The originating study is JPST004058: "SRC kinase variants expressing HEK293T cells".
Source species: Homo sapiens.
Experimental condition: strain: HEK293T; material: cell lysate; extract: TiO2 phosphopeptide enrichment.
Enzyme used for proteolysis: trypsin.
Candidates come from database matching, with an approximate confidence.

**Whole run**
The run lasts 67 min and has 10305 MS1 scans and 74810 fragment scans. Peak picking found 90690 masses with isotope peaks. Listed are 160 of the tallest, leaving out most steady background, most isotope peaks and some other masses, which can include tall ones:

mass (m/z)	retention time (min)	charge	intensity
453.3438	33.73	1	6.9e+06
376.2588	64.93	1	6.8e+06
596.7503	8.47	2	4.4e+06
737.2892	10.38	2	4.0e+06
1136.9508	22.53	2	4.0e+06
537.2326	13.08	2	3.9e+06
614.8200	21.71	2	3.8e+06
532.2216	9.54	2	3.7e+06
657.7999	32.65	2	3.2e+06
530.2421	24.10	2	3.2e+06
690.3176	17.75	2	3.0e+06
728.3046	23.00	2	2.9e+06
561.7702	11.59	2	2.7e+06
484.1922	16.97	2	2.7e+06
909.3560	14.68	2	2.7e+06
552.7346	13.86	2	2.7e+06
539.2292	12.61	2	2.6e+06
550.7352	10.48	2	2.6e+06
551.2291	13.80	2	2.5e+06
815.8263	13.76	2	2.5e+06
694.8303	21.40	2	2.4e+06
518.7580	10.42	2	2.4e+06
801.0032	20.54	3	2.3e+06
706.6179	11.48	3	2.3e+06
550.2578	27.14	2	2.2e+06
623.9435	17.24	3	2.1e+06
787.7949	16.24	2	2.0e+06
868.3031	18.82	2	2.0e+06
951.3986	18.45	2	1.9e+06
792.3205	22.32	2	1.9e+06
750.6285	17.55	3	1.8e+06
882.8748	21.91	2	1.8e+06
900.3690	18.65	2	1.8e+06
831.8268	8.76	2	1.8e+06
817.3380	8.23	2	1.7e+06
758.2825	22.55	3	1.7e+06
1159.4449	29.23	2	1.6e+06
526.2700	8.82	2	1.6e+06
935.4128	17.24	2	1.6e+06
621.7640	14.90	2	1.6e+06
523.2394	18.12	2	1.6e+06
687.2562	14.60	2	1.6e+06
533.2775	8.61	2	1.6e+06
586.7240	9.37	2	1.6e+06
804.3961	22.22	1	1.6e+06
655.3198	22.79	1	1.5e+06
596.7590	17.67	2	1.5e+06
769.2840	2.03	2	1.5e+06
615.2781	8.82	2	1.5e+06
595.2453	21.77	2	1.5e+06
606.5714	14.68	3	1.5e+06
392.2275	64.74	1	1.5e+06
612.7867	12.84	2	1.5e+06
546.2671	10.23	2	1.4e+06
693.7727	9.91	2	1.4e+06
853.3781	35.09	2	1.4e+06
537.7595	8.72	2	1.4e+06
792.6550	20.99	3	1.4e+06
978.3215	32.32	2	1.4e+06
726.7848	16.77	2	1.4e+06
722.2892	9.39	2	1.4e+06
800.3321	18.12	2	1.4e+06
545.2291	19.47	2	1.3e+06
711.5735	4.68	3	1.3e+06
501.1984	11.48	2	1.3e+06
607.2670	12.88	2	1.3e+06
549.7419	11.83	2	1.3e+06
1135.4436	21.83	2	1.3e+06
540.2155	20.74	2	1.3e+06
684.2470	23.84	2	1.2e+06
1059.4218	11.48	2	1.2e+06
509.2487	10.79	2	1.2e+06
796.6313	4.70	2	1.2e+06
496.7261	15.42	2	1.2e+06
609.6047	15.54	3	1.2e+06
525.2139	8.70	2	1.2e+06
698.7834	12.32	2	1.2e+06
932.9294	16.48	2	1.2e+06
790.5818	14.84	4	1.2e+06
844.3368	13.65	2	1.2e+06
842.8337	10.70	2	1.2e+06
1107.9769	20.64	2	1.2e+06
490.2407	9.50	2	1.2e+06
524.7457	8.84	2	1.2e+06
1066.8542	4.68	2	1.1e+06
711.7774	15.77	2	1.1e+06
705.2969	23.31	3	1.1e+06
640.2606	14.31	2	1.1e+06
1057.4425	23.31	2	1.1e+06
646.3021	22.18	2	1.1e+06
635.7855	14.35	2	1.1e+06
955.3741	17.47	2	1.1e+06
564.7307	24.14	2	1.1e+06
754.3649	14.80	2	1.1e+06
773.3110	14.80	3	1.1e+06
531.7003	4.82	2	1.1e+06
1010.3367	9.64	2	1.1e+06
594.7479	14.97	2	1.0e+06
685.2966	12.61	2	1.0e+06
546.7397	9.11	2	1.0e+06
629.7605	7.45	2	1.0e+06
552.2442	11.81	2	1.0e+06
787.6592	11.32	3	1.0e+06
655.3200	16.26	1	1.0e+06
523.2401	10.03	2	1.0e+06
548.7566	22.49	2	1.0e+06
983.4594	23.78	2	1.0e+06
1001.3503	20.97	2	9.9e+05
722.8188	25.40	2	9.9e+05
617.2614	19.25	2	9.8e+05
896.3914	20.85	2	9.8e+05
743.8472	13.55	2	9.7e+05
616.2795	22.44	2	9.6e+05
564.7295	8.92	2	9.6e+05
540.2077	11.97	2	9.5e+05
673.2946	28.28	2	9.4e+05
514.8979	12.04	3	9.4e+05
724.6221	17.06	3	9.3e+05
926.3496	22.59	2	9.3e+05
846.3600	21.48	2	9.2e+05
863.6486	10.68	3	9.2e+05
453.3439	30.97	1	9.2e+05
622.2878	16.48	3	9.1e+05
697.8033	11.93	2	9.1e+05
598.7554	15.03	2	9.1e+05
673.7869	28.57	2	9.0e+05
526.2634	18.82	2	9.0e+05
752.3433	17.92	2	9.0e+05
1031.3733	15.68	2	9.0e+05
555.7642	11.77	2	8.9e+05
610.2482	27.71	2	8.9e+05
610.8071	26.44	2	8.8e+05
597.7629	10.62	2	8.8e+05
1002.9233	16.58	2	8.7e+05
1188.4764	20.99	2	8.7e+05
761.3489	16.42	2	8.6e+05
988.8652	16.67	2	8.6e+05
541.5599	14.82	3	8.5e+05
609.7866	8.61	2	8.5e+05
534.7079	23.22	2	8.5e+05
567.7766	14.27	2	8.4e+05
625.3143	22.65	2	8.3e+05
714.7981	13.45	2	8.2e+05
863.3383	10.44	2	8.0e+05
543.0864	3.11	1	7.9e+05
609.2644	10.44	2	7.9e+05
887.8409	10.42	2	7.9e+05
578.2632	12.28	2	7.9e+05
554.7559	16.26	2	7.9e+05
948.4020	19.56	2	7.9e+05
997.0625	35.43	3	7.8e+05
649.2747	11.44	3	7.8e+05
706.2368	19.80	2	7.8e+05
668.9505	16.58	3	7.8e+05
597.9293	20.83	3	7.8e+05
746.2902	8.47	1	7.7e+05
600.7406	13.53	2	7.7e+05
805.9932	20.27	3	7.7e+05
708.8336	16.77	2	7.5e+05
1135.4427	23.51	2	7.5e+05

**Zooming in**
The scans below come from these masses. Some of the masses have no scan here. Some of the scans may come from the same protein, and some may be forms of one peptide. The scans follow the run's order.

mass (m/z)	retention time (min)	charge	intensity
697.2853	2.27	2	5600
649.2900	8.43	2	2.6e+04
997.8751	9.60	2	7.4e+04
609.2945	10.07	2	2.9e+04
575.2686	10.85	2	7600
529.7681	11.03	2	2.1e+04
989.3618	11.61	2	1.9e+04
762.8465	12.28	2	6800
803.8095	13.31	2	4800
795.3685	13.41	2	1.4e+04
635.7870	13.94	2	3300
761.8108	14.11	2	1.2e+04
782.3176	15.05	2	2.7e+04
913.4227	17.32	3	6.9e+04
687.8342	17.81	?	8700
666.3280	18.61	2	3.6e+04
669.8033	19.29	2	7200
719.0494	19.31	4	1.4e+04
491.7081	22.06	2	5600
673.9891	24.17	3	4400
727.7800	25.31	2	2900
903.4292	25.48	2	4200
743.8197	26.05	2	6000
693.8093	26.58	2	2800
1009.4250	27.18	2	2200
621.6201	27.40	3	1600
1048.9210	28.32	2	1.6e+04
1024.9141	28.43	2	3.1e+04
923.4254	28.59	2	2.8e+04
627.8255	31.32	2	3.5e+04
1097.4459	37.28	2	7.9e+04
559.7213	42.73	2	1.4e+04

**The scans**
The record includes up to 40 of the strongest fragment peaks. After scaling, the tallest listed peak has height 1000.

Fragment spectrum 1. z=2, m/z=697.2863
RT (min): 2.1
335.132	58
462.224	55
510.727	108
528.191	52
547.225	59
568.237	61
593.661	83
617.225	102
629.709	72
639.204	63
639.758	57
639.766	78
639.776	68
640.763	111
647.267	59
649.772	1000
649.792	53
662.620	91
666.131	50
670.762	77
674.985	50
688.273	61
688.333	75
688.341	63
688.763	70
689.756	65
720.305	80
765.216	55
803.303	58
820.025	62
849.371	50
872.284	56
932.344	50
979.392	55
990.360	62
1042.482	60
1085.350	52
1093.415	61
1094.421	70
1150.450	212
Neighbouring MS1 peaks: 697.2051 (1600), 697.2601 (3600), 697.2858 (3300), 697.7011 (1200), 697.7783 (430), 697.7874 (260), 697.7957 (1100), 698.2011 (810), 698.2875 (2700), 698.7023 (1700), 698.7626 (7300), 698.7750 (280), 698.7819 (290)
Interpreted peaks:
462.224	y4
528.191	b5-NH3
639.766	y11²⁺
688.273	precursor-H2O²⁺
688.763	precursor-NH3²⁺
720.305	y6
803.303	b7
932.344	b8
1093.415	y9
1094.421	y9 iso1
1150.450	y10
Candidate peptides:
1) DKGDEEEEGEEK | very strong

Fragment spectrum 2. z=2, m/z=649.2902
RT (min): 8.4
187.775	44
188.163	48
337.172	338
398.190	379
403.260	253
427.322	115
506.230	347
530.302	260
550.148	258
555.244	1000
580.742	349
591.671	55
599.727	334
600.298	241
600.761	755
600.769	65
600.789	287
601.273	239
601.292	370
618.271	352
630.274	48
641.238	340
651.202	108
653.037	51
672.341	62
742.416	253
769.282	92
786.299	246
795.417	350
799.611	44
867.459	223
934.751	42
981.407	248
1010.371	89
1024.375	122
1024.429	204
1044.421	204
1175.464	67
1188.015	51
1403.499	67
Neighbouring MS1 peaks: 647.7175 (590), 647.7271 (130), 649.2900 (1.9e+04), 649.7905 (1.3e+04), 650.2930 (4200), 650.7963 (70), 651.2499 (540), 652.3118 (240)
Interpreted peaks:
530.302	y4
555.244	y8²⁺
600.298	precursor-H3PO4²⁺
795.417	y6
1024.375	b8
Candidate peptides:
1) TSY(+79.97)AQHQQVR | weak
2) TS(+79.97)YAQHQQVR | very weak
3) T(+79.97)SYAQHQQVR | very weak
The fragments leave the site open.

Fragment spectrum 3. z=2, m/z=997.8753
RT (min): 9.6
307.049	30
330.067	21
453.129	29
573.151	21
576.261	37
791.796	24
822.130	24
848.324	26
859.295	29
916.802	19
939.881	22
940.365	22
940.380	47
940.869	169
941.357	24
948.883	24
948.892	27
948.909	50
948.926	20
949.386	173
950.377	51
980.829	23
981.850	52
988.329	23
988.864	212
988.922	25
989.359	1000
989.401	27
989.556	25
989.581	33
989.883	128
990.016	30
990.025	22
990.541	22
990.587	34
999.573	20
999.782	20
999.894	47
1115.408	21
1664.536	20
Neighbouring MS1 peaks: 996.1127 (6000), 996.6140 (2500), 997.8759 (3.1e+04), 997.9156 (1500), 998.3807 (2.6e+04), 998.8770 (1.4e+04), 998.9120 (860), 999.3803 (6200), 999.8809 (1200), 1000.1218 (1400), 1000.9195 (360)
Interpreted peaks:
576.261	y5
848.324	y14²⁺
948.883	precursor-H3PO4²⁺
988.864	precursor-H2O²⁺
989.359	precursor-NH3²⁺
Candidate peptides:
1) QNGSNDSDRYS(+79.97)DNEEGK | very weak
2) QNGSNDSDRY(+79.97)SDNEEGK | very weak
3) QNGSNDS(+79.97)DRYSDNEEGK | very weak
4) QNGS(+79.97)NDSDRYSDNEEGK | very weak
The fragments leave the site open.

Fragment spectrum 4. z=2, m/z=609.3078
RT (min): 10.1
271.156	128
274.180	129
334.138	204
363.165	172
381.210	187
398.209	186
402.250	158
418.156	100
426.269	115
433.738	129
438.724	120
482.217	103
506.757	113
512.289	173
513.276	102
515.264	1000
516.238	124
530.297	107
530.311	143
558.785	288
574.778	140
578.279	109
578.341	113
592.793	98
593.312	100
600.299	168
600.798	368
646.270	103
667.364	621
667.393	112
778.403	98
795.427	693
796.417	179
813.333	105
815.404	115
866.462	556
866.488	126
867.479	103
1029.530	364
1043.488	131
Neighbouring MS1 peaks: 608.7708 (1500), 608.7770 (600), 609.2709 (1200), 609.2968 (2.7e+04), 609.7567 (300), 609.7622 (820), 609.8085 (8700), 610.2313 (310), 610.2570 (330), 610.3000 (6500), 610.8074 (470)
Interpreted peaks:
334.138	b3-H2O
398.209	y6²⁺
402.250	y3
433.738	y7²⁺
506.757	y8-NH3²⁺
513.276	y4-NH3
515.264	y8²⁺
530.311	y4
558.785	y9²⁺
600.299	precursor-H2O²⁺
600.798	precursor-NH3²⁺
667.364	y5
778.403	y6-NH3
795.427	y6
866.462	y7
1029.530	y8
1043.488	b9
Candidate peptides:
1) TSYAQHQQVR | very strong

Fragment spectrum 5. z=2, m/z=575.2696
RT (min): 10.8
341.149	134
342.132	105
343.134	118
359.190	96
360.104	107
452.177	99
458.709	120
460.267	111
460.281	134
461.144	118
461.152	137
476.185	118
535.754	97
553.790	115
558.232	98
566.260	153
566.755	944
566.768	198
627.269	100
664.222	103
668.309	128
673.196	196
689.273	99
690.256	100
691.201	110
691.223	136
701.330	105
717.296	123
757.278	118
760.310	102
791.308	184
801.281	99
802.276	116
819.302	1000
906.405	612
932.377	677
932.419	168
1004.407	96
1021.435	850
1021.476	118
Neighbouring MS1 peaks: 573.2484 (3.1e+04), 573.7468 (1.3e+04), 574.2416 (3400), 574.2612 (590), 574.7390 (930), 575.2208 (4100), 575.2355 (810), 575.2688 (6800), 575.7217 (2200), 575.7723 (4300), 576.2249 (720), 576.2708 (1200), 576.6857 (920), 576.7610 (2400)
Interpreted peaks:
341.149	b3-H2O
342.132	b3-NH3
360.104	int. DDE
460.281	y4
461.152	int. TDDE
566.260	precursor-H2O²⁺
566.755	precursor-NH3²⁺
690.256	b6
791.308	a7
801.281	b7-H2O
802.276	b7-NH3
819.302	b7
906.405	y8
932.377	b8
1004.407	y9-NH3
1021.435	y9
Candidate peptides:
1) KDDTDDEIAK | very strong

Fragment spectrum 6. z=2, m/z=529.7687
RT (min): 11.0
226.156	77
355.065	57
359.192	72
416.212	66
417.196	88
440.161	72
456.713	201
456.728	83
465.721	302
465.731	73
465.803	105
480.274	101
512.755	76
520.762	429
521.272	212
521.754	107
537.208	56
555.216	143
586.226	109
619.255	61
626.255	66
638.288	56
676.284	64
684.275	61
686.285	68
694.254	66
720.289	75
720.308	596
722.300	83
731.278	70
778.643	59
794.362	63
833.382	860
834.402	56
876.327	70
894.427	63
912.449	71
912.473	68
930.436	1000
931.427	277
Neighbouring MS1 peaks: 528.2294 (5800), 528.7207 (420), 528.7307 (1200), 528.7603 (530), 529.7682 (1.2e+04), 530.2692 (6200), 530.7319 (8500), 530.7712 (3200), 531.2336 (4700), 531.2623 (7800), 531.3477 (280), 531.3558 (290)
Interpreted peaks:
226.156	b2
359.192	y3-NH3
417.196	y6²⁺
456.713	b7²⁺
465.721	y7²⁺
520.762	precursor-H2O²⁺
586.226	int. LTY(+79.97)Q
619.255	y4
720.289	y5
833.382	y6
930.436	y7
Candidate peptides:
1) KPLTY(+79.97)QTK | very strong

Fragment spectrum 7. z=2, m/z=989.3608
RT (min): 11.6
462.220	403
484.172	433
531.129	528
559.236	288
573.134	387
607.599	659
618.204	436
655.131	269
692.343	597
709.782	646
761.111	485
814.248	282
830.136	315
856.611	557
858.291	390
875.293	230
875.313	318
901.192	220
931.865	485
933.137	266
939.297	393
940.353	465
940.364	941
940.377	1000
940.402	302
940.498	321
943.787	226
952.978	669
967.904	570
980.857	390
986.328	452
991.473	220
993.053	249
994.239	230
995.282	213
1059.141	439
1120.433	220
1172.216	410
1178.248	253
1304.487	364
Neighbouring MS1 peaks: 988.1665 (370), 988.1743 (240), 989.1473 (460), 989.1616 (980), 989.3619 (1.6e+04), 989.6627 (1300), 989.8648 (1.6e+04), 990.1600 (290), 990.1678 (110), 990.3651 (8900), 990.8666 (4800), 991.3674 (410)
Interpreted peaks:
462.220	y4
484.172	b5
559.236	y5-NH3
940.364	precursor-H3PO4²⁺
980.857	precursor-NH3²⁺
1304.487	b12-H3PO4
Candidate peptides:
1) (-17.03)-QNGSNDS(+79.97)DRYSDNEEGK | very weak
2) (-17.03)-QNGSNDSDRYS(+79.97)DNEEGK | very weak
3) (-17.03)-QNGS(+79.97)NDSDRYSDNEEGK | very weak
The fragments leave the site open.

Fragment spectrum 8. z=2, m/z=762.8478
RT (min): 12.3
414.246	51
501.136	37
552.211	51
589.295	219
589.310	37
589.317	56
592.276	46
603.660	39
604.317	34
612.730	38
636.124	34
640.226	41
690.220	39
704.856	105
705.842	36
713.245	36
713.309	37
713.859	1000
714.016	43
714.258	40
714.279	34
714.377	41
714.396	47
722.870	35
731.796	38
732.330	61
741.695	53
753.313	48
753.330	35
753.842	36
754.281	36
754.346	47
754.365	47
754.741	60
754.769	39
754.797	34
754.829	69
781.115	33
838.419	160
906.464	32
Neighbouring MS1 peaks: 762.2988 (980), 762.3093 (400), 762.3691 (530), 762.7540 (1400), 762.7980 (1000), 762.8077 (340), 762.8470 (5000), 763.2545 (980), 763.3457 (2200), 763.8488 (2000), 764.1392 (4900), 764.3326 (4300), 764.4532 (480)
Interpreted peaks:
753.842	precursor-H2O²⁺
754.346	precursor-NH3²⁺
Candidate peptides:
1) FKGYM(+15.99)EHPDQTR | weak

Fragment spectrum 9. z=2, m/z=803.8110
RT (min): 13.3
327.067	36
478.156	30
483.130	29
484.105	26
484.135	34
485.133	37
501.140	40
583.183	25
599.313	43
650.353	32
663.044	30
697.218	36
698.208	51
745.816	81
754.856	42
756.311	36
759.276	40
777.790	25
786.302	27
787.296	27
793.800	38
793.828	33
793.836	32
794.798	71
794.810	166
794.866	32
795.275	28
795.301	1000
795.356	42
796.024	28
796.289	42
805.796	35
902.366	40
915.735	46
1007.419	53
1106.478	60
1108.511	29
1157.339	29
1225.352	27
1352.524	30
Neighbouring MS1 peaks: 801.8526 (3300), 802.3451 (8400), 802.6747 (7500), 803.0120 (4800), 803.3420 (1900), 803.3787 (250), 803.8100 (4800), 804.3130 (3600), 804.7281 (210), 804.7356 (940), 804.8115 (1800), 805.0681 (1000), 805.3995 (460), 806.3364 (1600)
Interpreted peaks:
483.130	b3-H2O
484.105	b3-NH3
501.140	b3
583.183	b4-NH3
697.218	b5-H2O
698.208	b5-NH3
794.798	precursor-H2O²⁺
795.301	precursor-NH3²⁺
1007.419	y8
1106.478	y9
Candidate peptides:
1) QEY(+79.97)VDY(+79.97)SESAKK | weak

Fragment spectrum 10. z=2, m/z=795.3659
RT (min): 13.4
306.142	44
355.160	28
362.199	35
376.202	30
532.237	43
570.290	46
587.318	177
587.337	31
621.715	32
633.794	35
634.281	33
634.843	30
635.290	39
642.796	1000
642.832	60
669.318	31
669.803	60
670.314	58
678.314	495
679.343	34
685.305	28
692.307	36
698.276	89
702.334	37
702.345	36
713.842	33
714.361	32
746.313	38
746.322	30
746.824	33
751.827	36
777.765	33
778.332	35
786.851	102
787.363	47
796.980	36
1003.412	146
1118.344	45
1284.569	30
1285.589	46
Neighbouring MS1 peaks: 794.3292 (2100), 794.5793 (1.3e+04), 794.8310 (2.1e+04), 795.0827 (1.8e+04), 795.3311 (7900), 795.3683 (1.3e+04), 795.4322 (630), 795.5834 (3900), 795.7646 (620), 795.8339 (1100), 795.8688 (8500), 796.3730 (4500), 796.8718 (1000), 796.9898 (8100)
Interpreted peaks:
306.142	b3
355.160	int. PEQ
362.199	y3
532.237	b5
570.290	y5-NH3
587.318	y5
633.794	y11-H2O²⁺
634.281	y11-NH3²⁺
642.796	y11²⁺
669.318	y12-H2O²⁺
669.803	y12-NH3²⁺
678.314	y12²⁺
685.305	y6-NH3
698.276	int. PEQNND
702.345	y6
713.842	y13²⁺
786.851	precursor-NH3²⁺
1003.412	b9
1284.569	y11
Candidate peptides:
1) YAAPEQNNDPQQSK | very strong

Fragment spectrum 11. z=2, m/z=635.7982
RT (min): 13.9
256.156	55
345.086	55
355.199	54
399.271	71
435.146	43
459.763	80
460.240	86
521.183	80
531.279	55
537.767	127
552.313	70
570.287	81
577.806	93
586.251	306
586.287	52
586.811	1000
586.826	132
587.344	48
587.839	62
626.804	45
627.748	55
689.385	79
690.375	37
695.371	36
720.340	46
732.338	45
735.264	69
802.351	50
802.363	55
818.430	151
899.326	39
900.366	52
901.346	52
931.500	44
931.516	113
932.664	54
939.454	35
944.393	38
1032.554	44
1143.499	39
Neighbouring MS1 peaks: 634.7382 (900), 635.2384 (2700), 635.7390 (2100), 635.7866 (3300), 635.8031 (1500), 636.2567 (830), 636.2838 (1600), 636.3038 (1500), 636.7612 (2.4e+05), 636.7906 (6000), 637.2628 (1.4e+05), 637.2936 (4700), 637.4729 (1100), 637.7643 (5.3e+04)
Interpreted peaks:
355.199	b4-H3PO4
460.240	y4
586.811	precursor-H3PO4²⁺
626.804	precursor-H2O²⁺
689.385	y6
818.430	y7
931.516	y8
1032.554	y9
Candidate peptides:
1) S(+79.97)ATLETKPESK | very strong

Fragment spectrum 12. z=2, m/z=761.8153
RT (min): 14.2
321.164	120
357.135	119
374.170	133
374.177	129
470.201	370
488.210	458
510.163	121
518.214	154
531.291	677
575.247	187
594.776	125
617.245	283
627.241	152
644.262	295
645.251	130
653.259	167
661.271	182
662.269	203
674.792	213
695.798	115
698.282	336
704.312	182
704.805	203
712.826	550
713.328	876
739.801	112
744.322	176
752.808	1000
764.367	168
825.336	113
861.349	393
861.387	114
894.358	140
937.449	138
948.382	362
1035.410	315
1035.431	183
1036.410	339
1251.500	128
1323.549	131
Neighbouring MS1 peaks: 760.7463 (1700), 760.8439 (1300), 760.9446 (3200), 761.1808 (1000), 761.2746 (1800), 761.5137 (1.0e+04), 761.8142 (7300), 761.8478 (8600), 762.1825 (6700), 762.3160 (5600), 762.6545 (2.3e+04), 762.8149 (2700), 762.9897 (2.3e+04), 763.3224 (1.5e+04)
Interpreted peaks:
357.135	b4-NH3
374.170	b4
470.201	b5-H2O
488.210	b5
518.214	y9²⁺
531.291	y5
575.247	b6
617.245	y11-NH3²⁺
644.262	b7-H2O
645.251	b7-NH3
661.271	y12²⁺
662.269	b7
698.282	y6
712.826	precursor-H3PO4²⁺
713.328	precursor-H3PO4²⁺ iso1
752.808	precursor-H2O²⁺
825.336	b8
861.349	y7
894.358	b9-H3PO4
937.449	y9-H3PO4
948.382	y8
1035.410	y9
1036.410	y9 iso1
Candidate peptides:
1) SNATNSSYS(+79.97)PTTGR | very strong

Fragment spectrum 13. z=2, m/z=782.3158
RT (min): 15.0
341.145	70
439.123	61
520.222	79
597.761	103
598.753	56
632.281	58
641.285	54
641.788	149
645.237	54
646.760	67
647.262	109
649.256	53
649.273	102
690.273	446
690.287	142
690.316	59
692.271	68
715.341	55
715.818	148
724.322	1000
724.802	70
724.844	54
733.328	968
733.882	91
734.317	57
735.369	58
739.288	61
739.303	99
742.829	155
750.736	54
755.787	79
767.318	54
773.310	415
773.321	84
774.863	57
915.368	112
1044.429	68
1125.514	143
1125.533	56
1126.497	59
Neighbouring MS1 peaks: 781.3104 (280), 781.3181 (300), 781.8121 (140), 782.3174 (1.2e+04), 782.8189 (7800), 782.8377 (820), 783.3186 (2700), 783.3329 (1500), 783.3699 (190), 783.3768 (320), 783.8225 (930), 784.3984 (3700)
Interpreted peaks:
341.145	b4-H3PO4
439.123	b4
520.222	y4
597.761	y10-H3PO4²⁺
641.285	y11-H3PO4²⁺
646.760	y10²⁺
649.256	b6
649.273	y5
690.273	y11²⁺
733.328	precursor-H3PO4²⁺
773.310	precursor-H2O²⁺
915.368	b8
1125.514	y9
Candidate peptides:
1) SPSS(+79.97)PIHEEDEEK | strong

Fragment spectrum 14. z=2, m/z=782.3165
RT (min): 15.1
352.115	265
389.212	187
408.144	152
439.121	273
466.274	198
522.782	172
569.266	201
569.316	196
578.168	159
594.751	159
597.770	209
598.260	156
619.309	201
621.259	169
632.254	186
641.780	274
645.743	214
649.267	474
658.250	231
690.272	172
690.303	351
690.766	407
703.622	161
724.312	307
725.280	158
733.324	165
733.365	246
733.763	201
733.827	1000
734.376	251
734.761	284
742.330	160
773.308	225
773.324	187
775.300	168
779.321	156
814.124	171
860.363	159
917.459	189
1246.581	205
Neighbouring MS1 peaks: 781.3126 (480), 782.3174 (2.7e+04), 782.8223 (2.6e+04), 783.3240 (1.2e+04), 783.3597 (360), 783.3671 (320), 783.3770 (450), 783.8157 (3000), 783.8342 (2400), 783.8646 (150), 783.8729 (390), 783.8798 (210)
Same precursor as scan 13 and at about the same time. The peaks in common include scan 13's b4, b6 and y11²⁺.
Interpreted peaks:
439.121	b4
597.770	y10-H3PO4²⁺
649.267	b6
690.272	y11²⁺
733.324	precursor-H3PO4²⁺
773.308	precursor-H2O²⁺
Candidate peptides:
1) SPSS(+79.97)PIHEEDEEK | moderate
2) SPS(+79.97)SPIHEEDEEK | very weak
3) S(+79.97)PSSPIHEEDEEK | very weak
The fragments leave the site open.

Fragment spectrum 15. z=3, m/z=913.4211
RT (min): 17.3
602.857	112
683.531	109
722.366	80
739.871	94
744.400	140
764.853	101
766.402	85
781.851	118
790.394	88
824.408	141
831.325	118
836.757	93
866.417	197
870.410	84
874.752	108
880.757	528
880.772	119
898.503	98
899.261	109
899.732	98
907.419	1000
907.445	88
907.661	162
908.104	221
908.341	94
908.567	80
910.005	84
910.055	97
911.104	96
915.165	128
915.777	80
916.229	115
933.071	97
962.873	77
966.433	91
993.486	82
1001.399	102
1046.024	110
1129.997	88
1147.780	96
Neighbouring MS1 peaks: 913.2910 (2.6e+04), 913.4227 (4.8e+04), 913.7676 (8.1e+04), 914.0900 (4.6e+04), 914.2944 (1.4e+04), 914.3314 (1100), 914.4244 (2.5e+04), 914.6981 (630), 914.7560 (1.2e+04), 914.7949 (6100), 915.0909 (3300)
Interpreted peaks:
722.366	y8
824.408	b14-H3PO4²⁺
870.410	y24³⁺
880.757	precursor-H3PO4³⁺
907.419	precursor-H2O³⁺
993.486	y11
Candidate peptides:
1) ERPVQS(+79.97)LKTSRDTS(+79.97)PSSGSAVSSSK | very weak
2) ERPVQSLKTS(+79.97)RDTS(+79.97)PSSGSAVSSSK | very weak
3) ERPVQSLKTSRDT(+79.97)S(+79.97)PSSGSAVSSSK | very weak
The fragments leave the site open.

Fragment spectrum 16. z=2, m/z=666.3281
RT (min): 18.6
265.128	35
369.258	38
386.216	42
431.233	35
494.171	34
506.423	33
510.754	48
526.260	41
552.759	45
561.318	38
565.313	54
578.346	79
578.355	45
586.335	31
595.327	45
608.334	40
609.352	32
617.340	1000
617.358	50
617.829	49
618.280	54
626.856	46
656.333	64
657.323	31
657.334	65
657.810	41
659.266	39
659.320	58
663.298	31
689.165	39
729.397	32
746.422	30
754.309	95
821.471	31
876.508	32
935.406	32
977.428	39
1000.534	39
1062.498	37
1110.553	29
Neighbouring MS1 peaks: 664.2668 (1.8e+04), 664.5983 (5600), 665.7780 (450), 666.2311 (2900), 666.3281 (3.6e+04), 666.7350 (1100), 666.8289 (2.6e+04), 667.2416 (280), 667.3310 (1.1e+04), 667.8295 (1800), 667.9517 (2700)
Interpreted peaks:
431.233	y4-H3PO4
561.318	b5-NH3
578.346	b5
617.340	precursor-H3PO4²⁺
656.333	y7-H3PO4
657.323	precursor-H2O²⁺
657.810	precursor-NH3²⁺
729.397	b7-NH3
746.422	b7
754.309	y7
1000.534	b10-H3PO4
Candidate peptides:
1) NRPPLPAGT(+79.97)NSK | weak
2) NRPPLPAGTNS(+79.97)K | very weak
The fragments leave the site open.

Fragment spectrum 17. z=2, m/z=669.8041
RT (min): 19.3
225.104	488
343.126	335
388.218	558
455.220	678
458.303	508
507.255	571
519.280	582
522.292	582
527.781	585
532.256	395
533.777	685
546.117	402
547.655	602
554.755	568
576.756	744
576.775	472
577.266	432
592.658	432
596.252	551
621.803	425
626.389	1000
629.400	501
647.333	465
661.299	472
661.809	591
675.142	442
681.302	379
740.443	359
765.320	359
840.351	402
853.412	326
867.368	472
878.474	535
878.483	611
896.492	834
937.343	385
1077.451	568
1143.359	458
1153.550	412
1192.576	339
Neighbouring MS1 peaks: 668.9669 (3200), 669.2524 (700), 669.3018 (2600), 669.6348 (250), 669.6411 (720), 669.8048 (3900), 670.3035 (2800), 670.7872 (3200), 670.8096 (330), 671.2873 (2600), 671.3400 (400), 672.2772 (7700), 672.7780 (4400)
Interpreted peaks:
458.303	y4
527.781	y11-H3PO4²⁺
576.775	y11²⁺
626.389	y6
661.299	precursor-NH3²⁺
740.443	y7
896.492	y9-H2O
Candidate peptides:
1) GEAS(+79.97)SSNPATPIK | weak
2) GEASS(+79.97)SNPATPIK | very weak
3) GEASSS(+79.97)NPATPIK | very weak
The fragments leave the site open.

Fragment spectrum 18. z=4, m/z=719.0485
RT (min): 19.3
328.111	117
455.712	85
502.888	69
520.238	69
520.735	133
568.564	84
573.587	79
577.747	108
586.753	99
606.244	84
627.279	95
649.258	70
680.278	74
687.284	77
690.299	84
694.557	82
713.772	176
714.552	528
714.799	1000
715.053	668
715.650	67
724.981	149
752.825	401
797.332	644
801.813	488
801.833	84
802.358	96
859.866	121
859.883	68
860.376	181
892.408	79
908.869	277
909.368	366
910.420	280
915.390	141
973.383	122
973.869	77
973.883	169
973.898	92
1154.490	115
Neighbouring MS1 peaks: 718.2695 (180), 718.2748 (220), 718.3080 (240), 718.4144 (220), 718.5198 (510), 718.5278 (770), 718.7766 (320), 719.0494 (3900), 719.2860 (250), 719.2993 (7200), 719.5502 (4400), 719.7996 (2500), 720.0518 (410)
Interpreted peaks: nothing assigned
Candidate peptides: no reliable match

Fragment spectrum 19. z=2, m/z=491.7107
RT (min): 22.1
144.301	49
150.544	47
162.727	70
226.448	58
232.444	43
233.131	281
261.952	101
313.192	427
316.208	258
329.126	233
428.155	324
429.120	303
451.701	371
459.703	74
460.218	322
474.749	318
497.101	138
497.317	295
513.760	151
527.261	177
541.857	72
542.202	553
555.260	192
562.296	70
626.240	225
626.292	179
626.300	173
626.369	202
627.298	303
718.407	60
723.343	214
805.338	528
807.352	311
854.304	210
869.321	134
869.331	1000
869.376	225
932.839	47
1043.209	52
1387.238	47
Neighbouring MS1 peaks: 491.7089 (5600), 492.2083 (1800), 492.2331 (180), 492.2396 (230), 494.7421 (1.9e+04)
Interpreted peaks:
329.126	a2
428.155	b3
429.120	int. Y(+79.97)AN
542.202	b4
555.260	y4
562.296	y5-CH4SO
626.300	y5
869.331	y6
Candidate peptides:
1) IY(+79.97)ANM(+15.99)FK | strong

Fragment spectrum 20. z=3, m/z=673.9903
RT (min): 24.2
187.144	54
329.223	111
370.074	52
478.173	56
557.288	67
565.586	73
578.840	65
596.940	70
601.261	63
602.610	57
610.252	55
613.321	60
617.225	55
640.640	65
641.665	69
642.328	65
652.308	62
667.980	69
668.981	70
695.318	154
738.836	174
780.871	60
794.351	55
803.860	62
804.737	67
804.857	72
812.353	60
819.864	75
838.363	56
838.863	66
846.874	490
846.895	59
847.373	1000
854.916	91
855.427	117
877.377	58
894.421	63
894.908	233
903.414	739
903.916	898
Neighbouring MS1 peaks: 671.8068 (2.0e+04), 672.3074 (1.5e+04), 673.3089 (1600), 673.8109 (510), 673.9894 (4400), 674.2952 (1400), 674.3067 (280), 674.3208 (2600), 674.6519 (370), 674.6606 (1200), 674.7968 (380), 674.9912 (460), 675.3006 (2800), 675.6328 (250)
Interpreted peaks:
187.144	a2
601.261	y5
602.610	y17³⁺
613.321	b6-H2O
667.980	precursor-H2O³⁺
695.318	y13²⁺
738.836	y14²⁺
794.351	y15-H2O²⁺
838.363	y16-NH3²⁺
838.863	y16-NH3²⁺ iso1
846.874	y16²⁺
894.908	y17-NH3²⁺
903.414	y17²⁺
903.916	y17²⁺ iso1
Candidate peptides:
1) TLLSESSSQSSKSPS(+79.97)LSSK | very weak
2) TLLSESSSQSSKSPSLS(+79.97)SK | very weak
3) TLLSESSSQSSKS(+79.97)PSLSSK | very weak
4) TLLSESSSQSSKSPSLSS(+79.97)K | very weak
The fragments leave the site open.

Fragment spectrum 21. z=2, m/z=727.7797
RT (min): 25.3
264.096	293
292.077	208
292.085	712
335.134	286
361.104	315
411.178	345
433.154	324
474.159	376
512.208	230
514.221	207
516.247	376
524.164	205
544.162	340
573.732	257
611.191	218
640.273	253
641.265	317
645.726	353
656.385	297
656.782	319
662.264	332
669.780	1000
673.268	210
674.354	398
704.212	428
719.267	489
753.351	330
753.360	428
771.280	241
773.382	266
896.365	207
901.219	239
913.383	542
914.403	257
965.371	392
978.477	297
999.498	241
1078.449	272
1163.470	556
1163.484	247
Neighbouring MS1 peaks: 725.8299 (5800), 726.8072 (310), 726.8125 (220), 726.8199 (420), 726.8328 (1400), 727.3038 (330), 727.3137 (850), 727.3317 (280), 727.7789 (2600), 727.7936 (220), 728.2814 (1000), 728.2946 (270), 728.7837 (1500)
Interpreted peaks:
292.077	b2
361.104	b3-H2O
512.208	y4
524.164	b4-H2O
573.732	y9-NH3²⁺
640.273	y5
662.264	y10²⁺
719.267	precursor-NH3²⁺
753.351	y6
896.365	y7-NH3
913.383	y7
978.477	y8-H3PO4
1163.484	y9
Candidate peptides:
1) MC(+57.02)SYC(+57.02)LQTS(+79.97)PK | strong
2) MC(+57.02)SYC(+57.02)LQT(+79.97)SPK | very weak
The fragments leave the site open.

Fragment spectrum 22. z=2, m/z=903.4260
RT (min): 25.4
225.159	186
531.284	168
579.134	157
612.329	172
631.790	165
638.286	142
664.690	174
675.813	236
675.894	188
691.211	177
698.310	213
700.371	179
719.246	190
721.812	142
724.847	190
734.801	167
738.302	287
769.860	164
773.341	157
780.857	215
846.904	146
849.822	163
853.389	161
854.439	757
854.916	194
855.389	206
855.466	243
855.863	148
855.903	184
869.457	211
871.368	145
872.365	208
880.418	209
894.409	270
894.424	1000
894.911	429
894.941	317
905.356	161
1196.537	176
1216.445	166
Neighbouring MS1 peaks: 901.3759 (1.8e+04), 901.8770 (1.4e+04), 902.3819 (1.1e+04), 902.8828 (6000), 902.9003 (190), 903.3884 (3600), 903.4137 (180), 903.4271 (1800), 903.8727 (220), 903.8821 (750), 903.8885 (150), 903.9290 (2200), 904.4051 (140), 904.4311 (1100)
Interpreted peaks:
638.286	y12-NH3²⁺
724.847	y14²⁺
854.439	precursor-H3PO4²⁺
869.457	y9-H3PO4
894.424	precursor-H2O²⁺
894.911	precursor-NH3²⁺
Candidate peptides:
1) EDLVGPEVGAS(+79.97)PQSGRK | weak
2) EDLVGPEVGASPQS(+79.97)GRK | very weak
The fragments leave the site open.

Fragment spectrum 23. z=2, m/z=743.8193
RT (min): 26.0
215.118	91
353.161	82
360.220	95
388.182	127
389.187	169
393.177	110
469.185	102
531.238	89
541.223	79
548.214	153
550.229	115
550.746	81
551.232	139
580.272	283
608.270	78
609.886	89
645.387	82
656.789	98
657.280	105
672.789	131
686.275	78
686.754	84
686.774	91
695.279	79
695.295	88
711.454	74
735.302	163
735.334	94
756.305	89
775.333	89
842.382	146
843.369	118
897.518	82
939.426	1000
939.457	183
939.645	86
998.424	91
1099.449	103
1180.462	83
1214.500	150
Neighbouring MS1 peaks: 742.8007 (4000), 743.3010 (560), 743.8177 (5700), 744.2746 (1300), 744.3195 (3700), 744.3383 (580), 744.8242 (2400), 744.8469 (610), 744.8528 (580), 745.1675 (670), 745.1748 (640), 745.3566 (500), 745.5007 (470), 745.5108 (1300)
Interpreted peaks:
388.182	b4
393.177	y3
541.223	y9-H2O²⁺
548.214	b5
550.229	y9²⁺
608.270	y5
656.789	y11²⁺
695.295	y6
735.302	precursor-NH3²⁺
842.382	y7
939.426	y8
1099.449	y9
Candidate peptides:
1) SSVNC(+57.02)PFSSQDMK | very strong

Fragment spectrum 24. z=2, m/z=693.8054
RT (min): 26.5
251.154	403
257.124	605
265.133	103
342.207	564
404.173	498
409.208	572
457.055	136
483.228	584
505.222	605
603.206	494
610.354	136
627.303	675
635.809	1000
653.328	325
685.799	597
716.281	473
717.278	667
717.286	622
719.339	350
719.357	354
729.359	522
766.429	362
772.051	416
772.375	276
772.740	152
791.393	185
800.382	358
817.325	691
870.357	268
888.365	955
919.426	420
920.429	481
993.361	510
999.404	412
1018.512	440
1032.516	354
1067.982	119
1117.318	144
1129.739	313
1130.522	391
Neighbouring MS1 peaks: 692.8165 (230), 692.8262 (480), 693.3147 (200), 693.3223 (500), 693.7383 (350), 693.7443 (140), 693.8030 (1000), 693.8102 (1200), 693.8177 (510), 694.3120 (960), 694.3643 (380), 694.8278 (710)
Interpreted peaks:
257.124	b3
404.173	y3-H3PO4
505.222	y4-H3PO4
653.328	b7-H2O
716.281	y5
719.357	y6-H3PO4
817.325	y6
870.357	y7-H2O
888.365	y7
919.426	y8-H3PO4
920.429	y8-H3PO4 iso1
999.404	y8-H2O
1032.516	y9-H3PO4
Candidate peptides:
1) AGQLEATLTS(+79.97)C(+57.02)R | strong
2) AGQLEATLT(+79.97)SC(+57.02)R | very weak
The fragments leave the site open.

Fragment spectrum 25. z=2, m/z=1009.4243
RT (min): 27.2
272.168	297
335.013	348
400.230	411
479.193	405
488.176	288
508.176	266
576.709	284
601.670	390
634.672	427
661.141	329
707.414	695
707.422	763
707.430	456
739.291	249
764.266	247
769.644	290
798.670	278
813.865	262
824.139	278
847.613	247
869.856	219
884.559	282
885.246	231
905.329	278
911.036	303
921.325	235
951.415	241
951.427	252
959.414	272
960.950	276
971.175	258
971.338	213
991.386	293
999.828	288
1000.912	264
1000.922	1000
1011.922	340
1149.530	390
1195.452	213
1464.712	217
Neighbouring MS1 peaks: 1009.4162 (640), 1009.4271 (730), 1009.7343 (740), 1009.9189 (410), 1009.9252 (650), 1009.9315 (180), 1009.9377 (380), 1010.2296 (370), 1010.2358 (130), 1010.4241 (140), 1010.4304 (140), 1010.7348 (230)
Interpreted peaks:
272.168	y2
400.230	y3
707.422	y6
764.266	b7-H2O
813.865	y15²⁺
1000.912	precursor-NH3²⁺
1149.530	y10
Candidate peptides:
1) EDFDSTSSSSST(+79.97)PPLQPR | very weak
2) EDFDSTSSSSS(+79.97)TPPLQPR | very weak
3) EDFDSTSSSS(+79.97)STPPLQPR | very weak
4) EDFDSTSSS(+79.97)SSTPPLQPR | very weak
The fragments leave the site open.

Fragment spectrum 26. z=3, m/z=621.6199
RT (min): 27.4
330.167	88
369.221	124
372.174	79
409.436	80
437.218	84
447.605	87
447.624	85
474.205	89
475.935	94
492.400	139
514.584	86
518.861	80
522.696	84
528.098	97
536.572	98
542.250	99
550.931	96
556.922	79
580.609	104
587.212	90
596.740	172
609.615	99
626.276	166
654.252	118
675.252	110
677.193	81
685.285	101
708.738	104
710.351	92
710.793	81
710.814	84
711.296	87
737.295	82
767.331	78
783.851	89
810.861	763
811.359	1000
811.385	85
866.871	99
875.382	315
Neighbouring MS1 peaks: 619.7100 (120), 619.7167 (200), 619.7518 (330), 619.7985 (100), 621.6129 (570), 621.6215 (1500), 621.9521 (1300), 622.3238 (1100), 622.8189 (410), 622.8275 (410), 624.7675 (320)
Interpreted peaks:
330.167	b3
596.740	y8²⁺
654.252	y9²⁺
710.793	y10²⁺
711.296	y10²⁺ iso1
767.331	y11²⁺
810.861	y12²⁺
811.359	y12²⁺ iso1
866.871	y13-NH3²⁺
875.382	y13²⁺
Candidate peptides:
1) IESLIDRDY(+79.97)MERDK | strong

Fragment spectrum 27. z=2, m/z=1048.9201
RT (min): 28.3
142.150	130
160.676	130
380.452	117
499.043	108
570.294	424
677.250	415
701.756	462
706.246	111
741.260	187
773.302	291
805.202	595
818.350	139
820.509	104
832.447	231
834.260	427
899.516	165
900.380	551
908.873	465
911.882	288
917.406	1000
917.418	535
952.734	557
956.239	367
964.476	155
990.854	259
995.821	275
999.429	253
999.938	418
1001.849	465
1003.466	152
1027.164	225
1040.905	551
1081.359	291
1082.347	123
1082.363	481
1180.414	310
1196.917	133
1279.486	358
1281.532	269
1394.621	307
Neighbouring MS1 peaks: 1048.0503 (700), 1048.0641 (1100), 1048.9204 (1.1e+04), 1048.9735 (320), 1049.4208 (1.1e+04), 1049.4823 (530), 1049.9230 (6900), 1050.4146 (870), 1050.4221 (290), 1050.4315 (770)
Interpreted peaks:
818.350	b7
900.380	b8-NH3
917.406	b8
999.429	b9-NH3
999.938	precursor-H3PO4²⁺
1081.359	y8
1180.414	y9
1279.486	y10
Candidate peptides:
1) TDMDNQIVVSDY(+79.97)AQM(+15.99)DR | weak

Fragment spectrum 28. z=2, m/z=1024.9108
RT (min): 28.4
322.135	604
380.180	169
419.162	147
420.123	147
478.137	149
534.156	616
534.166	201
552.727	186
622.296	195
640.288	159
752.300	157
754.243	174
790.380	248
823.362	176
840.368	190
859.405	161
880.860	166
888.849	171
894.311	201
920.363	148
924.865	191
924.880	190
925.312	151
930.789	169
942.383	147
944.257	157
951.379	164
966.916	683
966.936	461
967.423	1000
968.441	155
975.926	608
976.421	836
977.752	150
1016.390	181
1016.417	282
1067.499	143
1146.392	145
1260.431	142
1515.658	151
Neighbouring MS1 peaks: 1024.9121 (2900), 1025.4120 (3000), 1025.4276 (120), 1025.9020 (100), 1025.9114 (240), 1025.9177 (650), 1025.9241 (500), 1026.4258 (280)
Interpreted peaks:
420.123	y3
534.156	y4
754.243	y6
975.926	precursor-H3PO4²⁺
976.421	precursor-H3PO4²⁺ iso1
1016.390	precursor-NH3²⁺
1515.658	b12
Candidate peptides:
1) QKFM(+15.99)C(+57.02)EVQVEGYNY(+79.97)TG | very weak

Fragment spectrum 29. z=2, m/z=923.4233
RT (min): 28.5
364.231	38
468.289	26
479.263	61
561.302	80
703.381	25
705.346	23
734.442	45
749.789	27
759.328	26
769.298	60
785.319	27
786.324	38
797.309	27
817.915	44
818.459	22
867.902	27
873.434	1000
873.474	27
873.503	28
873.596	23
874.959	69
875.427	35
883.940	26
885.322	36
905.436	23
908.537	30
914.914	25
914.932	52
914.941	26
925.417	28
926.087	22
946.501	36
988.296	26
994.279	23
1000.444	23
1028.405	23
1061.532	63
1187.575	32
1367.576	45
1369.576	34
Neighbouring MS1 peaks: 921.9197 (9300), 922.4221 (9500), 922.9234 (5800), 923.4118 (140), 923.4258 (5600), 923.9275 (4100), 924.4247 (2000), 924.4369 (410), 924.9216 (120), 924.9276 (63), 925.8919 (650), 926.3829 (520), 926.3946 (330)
Interpreted peaks:
364.231	b3
479.263	b4
561.302	y5
705.346	b6
785.319	y7
914.914	precursor-NH3²⁺
946.501	b8
1028.405	y9
1061.532	b9
1187.575	b11-H3PO4
1367.576	y12
Candidate peptides:
1) IHIDPEIQDGS(+79.97)PTTSR | strong

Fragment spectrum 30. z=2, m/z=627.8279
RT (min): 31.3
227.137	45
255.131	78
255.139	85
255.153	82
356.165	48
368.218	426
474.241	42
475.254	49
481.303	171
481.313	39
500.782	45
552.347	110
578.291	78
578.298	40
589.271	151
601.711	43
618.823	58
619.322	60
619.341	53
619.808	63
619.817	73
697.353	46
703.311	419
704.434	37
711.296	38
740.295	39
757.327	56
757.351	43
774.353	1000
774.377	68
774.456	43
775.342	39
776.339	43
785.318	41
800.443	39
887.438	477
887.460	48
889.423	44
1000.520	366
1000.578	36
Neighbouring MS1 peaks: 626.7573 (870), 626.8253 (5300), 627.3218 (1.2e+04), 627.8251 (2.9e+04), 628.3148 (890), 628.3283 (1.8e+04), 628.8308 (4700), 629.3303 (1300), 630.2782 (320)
Interpreted peaks: nothing assigned
Candidate peptides: not identified

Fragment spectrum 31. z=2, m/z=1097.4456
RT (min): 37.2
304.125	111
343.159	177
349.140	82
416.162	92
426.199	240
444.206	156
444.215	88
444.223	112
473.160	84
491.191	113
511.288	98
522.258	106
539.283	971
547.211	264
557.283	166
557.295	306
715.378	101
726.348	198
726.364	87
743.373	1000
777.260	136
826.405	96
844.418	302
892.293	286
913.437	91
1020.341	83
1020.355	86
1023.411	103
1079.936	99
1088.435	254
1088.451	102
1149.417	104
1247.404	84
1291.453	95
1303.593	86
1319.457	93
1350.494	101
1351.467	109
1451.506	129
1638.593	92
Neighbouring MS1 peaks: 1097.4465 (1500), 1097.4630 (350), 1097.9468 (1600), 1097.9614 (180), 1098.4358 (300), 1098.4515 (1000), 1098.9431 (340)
Interpreted peaks:
304.125	y3
343.159	b3
426.199	b4-H2O
444.206	b4
473.160	y5-NH3
539.283	b5-H2O
547.211	y6
557.295	b5
715.378	a6
726.348	b6-NH3
743.373	b6
777.260	y8
826.405	b7-H2O
844.418	b7
892.293	y9
913.437	b8-H2O
1020.355	y10
1088.435	precursor-H2O²⁺
1350.494	y13
1451.506	y14
Candidate peptides:
1) DNLTLWTSDQQDDDGGEGNN | very strong

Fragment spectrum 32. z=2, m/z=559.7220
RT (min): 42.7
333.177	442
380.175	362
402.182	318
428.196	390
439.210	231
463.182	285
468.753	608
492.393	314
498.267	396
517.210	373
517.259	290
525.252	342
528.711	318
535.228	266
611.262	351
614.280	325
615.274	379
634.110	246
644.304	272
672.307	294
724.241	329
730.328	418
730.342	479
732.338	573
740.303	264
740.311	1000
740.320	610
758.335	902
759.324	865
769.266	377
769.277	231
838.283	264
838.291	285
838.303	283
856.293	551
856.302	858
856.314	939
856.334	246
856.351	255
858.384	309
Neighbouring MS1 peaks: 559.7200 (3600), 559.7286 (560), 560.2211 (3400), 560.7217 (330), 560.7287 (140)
Interpreted peaks: nothing assigned
Candidate peptides: not identified

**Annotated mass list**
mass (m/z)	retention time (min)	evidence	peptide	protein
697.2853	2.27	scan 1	DKGDEEEEGEEK	CANX
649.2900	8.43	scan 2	TSY(+79.97)AQHQQVR (site uncertain)	RPS3A
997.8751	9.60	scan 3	QNGSNDSDRYS(+79.97)DNEEGK (only a guess)	TMPO, if the peptide is right
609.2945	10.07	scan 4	TSYAQHQQVR	RPS3A
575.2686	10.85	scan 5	KDDTDDEIAK	CANX
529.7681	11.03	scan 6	KPLTY(+79.97)QTK	CHTF18
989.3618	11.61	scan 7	(-17.03)-QNGSNDS(+79.97)DRYSDNEEGK (only a guess)	TMPO, if the peptide is right
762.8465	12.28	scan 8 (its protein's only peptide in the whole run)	FKGYM(+15.99)EHPDQTR (uncertain)	ATP10B, if the peptide is right (rests on one peptide)
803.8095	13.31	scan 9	QEY(+79.97)VDY(+79.97)SESAKK (uncertain)	DKC1, if the peptide is right
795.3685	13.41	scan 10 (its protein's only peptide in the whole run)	YAAPEQNNDPQQSK	WDR36 (rests on one peptide)
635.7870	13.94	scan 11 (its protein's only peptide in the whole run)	S(+79.97)ATLETKPESK	IFNGR1 (rests on one peptide)
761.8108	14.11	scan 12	SNATNSSYS(+79.97)PTTGR	TIAM1
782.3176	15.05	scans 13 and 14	SPSS(+79.97)PIHEEDEEK	MGRN1
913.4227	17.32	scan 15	ERPVQS(+79.97)LKTSRDTS(+79.97)PSSGSAVSSSK (only a guess)	PPHLN1, if the peptide is right
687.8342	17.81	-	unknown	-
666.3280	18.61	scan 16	NRPPLPAGT(+79.97)NSK (site uncertain)	TMPO
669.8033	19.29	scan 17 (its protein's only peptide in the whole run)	GEAS(+79.97)SSNPATPIK (site uncertain)	GOLGA3 (rests on one peptide)
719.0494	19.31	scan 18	unknown	-
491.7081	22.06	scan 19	IY(+79.97)ANM(+15.99)FK	FKBP5
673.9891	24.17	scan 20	TLLSESSSQSSKSPS(+79.97)LSSK (site uncertain)	USP24
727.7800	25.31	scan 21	MC(+57.02)SYC(+57.02)LQTS(+79.97)PK (site uncertain)	ZMYM4
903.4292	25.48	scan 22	EDLVGPEVGAS(+79.97)PQSGRK (only a guess)	RALGPS2, if the peptide is right
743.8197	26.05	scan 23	SSVNC(+57.02)PFSSQDMK	DHX9
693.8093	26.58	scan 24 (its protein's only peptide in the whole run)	AGQLEATLTS(+79.97)C(+57.02)R (site uncertain)	HOOK2 (rests on one peptide)
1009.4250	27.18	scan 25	EDFDSTSSSSST(+79.97)PPLQPR (site uncertain)	CUL4B
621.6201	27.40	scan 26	IESLIDRDY(+79.97)MERDK	CUL4B (or a close relative)
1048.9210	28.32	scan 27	TDMDNQIVVSDY(+79.97)AQM(+15.99)DR (uncertain)	CCT4, if the peptide is right
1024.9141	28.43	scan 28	QKFM(+15.99)C(+57.02)EVQVEGYNY(+79.97)TG (only a guess)	DHX9, if the peptide is right
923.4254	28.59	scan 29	IHIDPEIQDGS(+79.97)PTTSR	PDLIM4
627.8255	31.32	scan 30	unknown	-
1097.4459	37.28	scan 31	DNLTLWTSDQQDDDGGEGNN	YWHAG
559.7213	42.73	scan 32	unknown	-

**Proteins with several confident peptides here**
- Scans 1 and 5: 2 peptides of Calnexin (CANX, P27824). These scans cover residues 90-99 and 536-547 of its 592 residues.
- Scans 25 and 26: 2 peptides of Cullin-4B (CUL4B, Q13620). These scans cover residues 74-91 and 890-903 of its 913 residues. 1 of the peptides could also come from a close relative.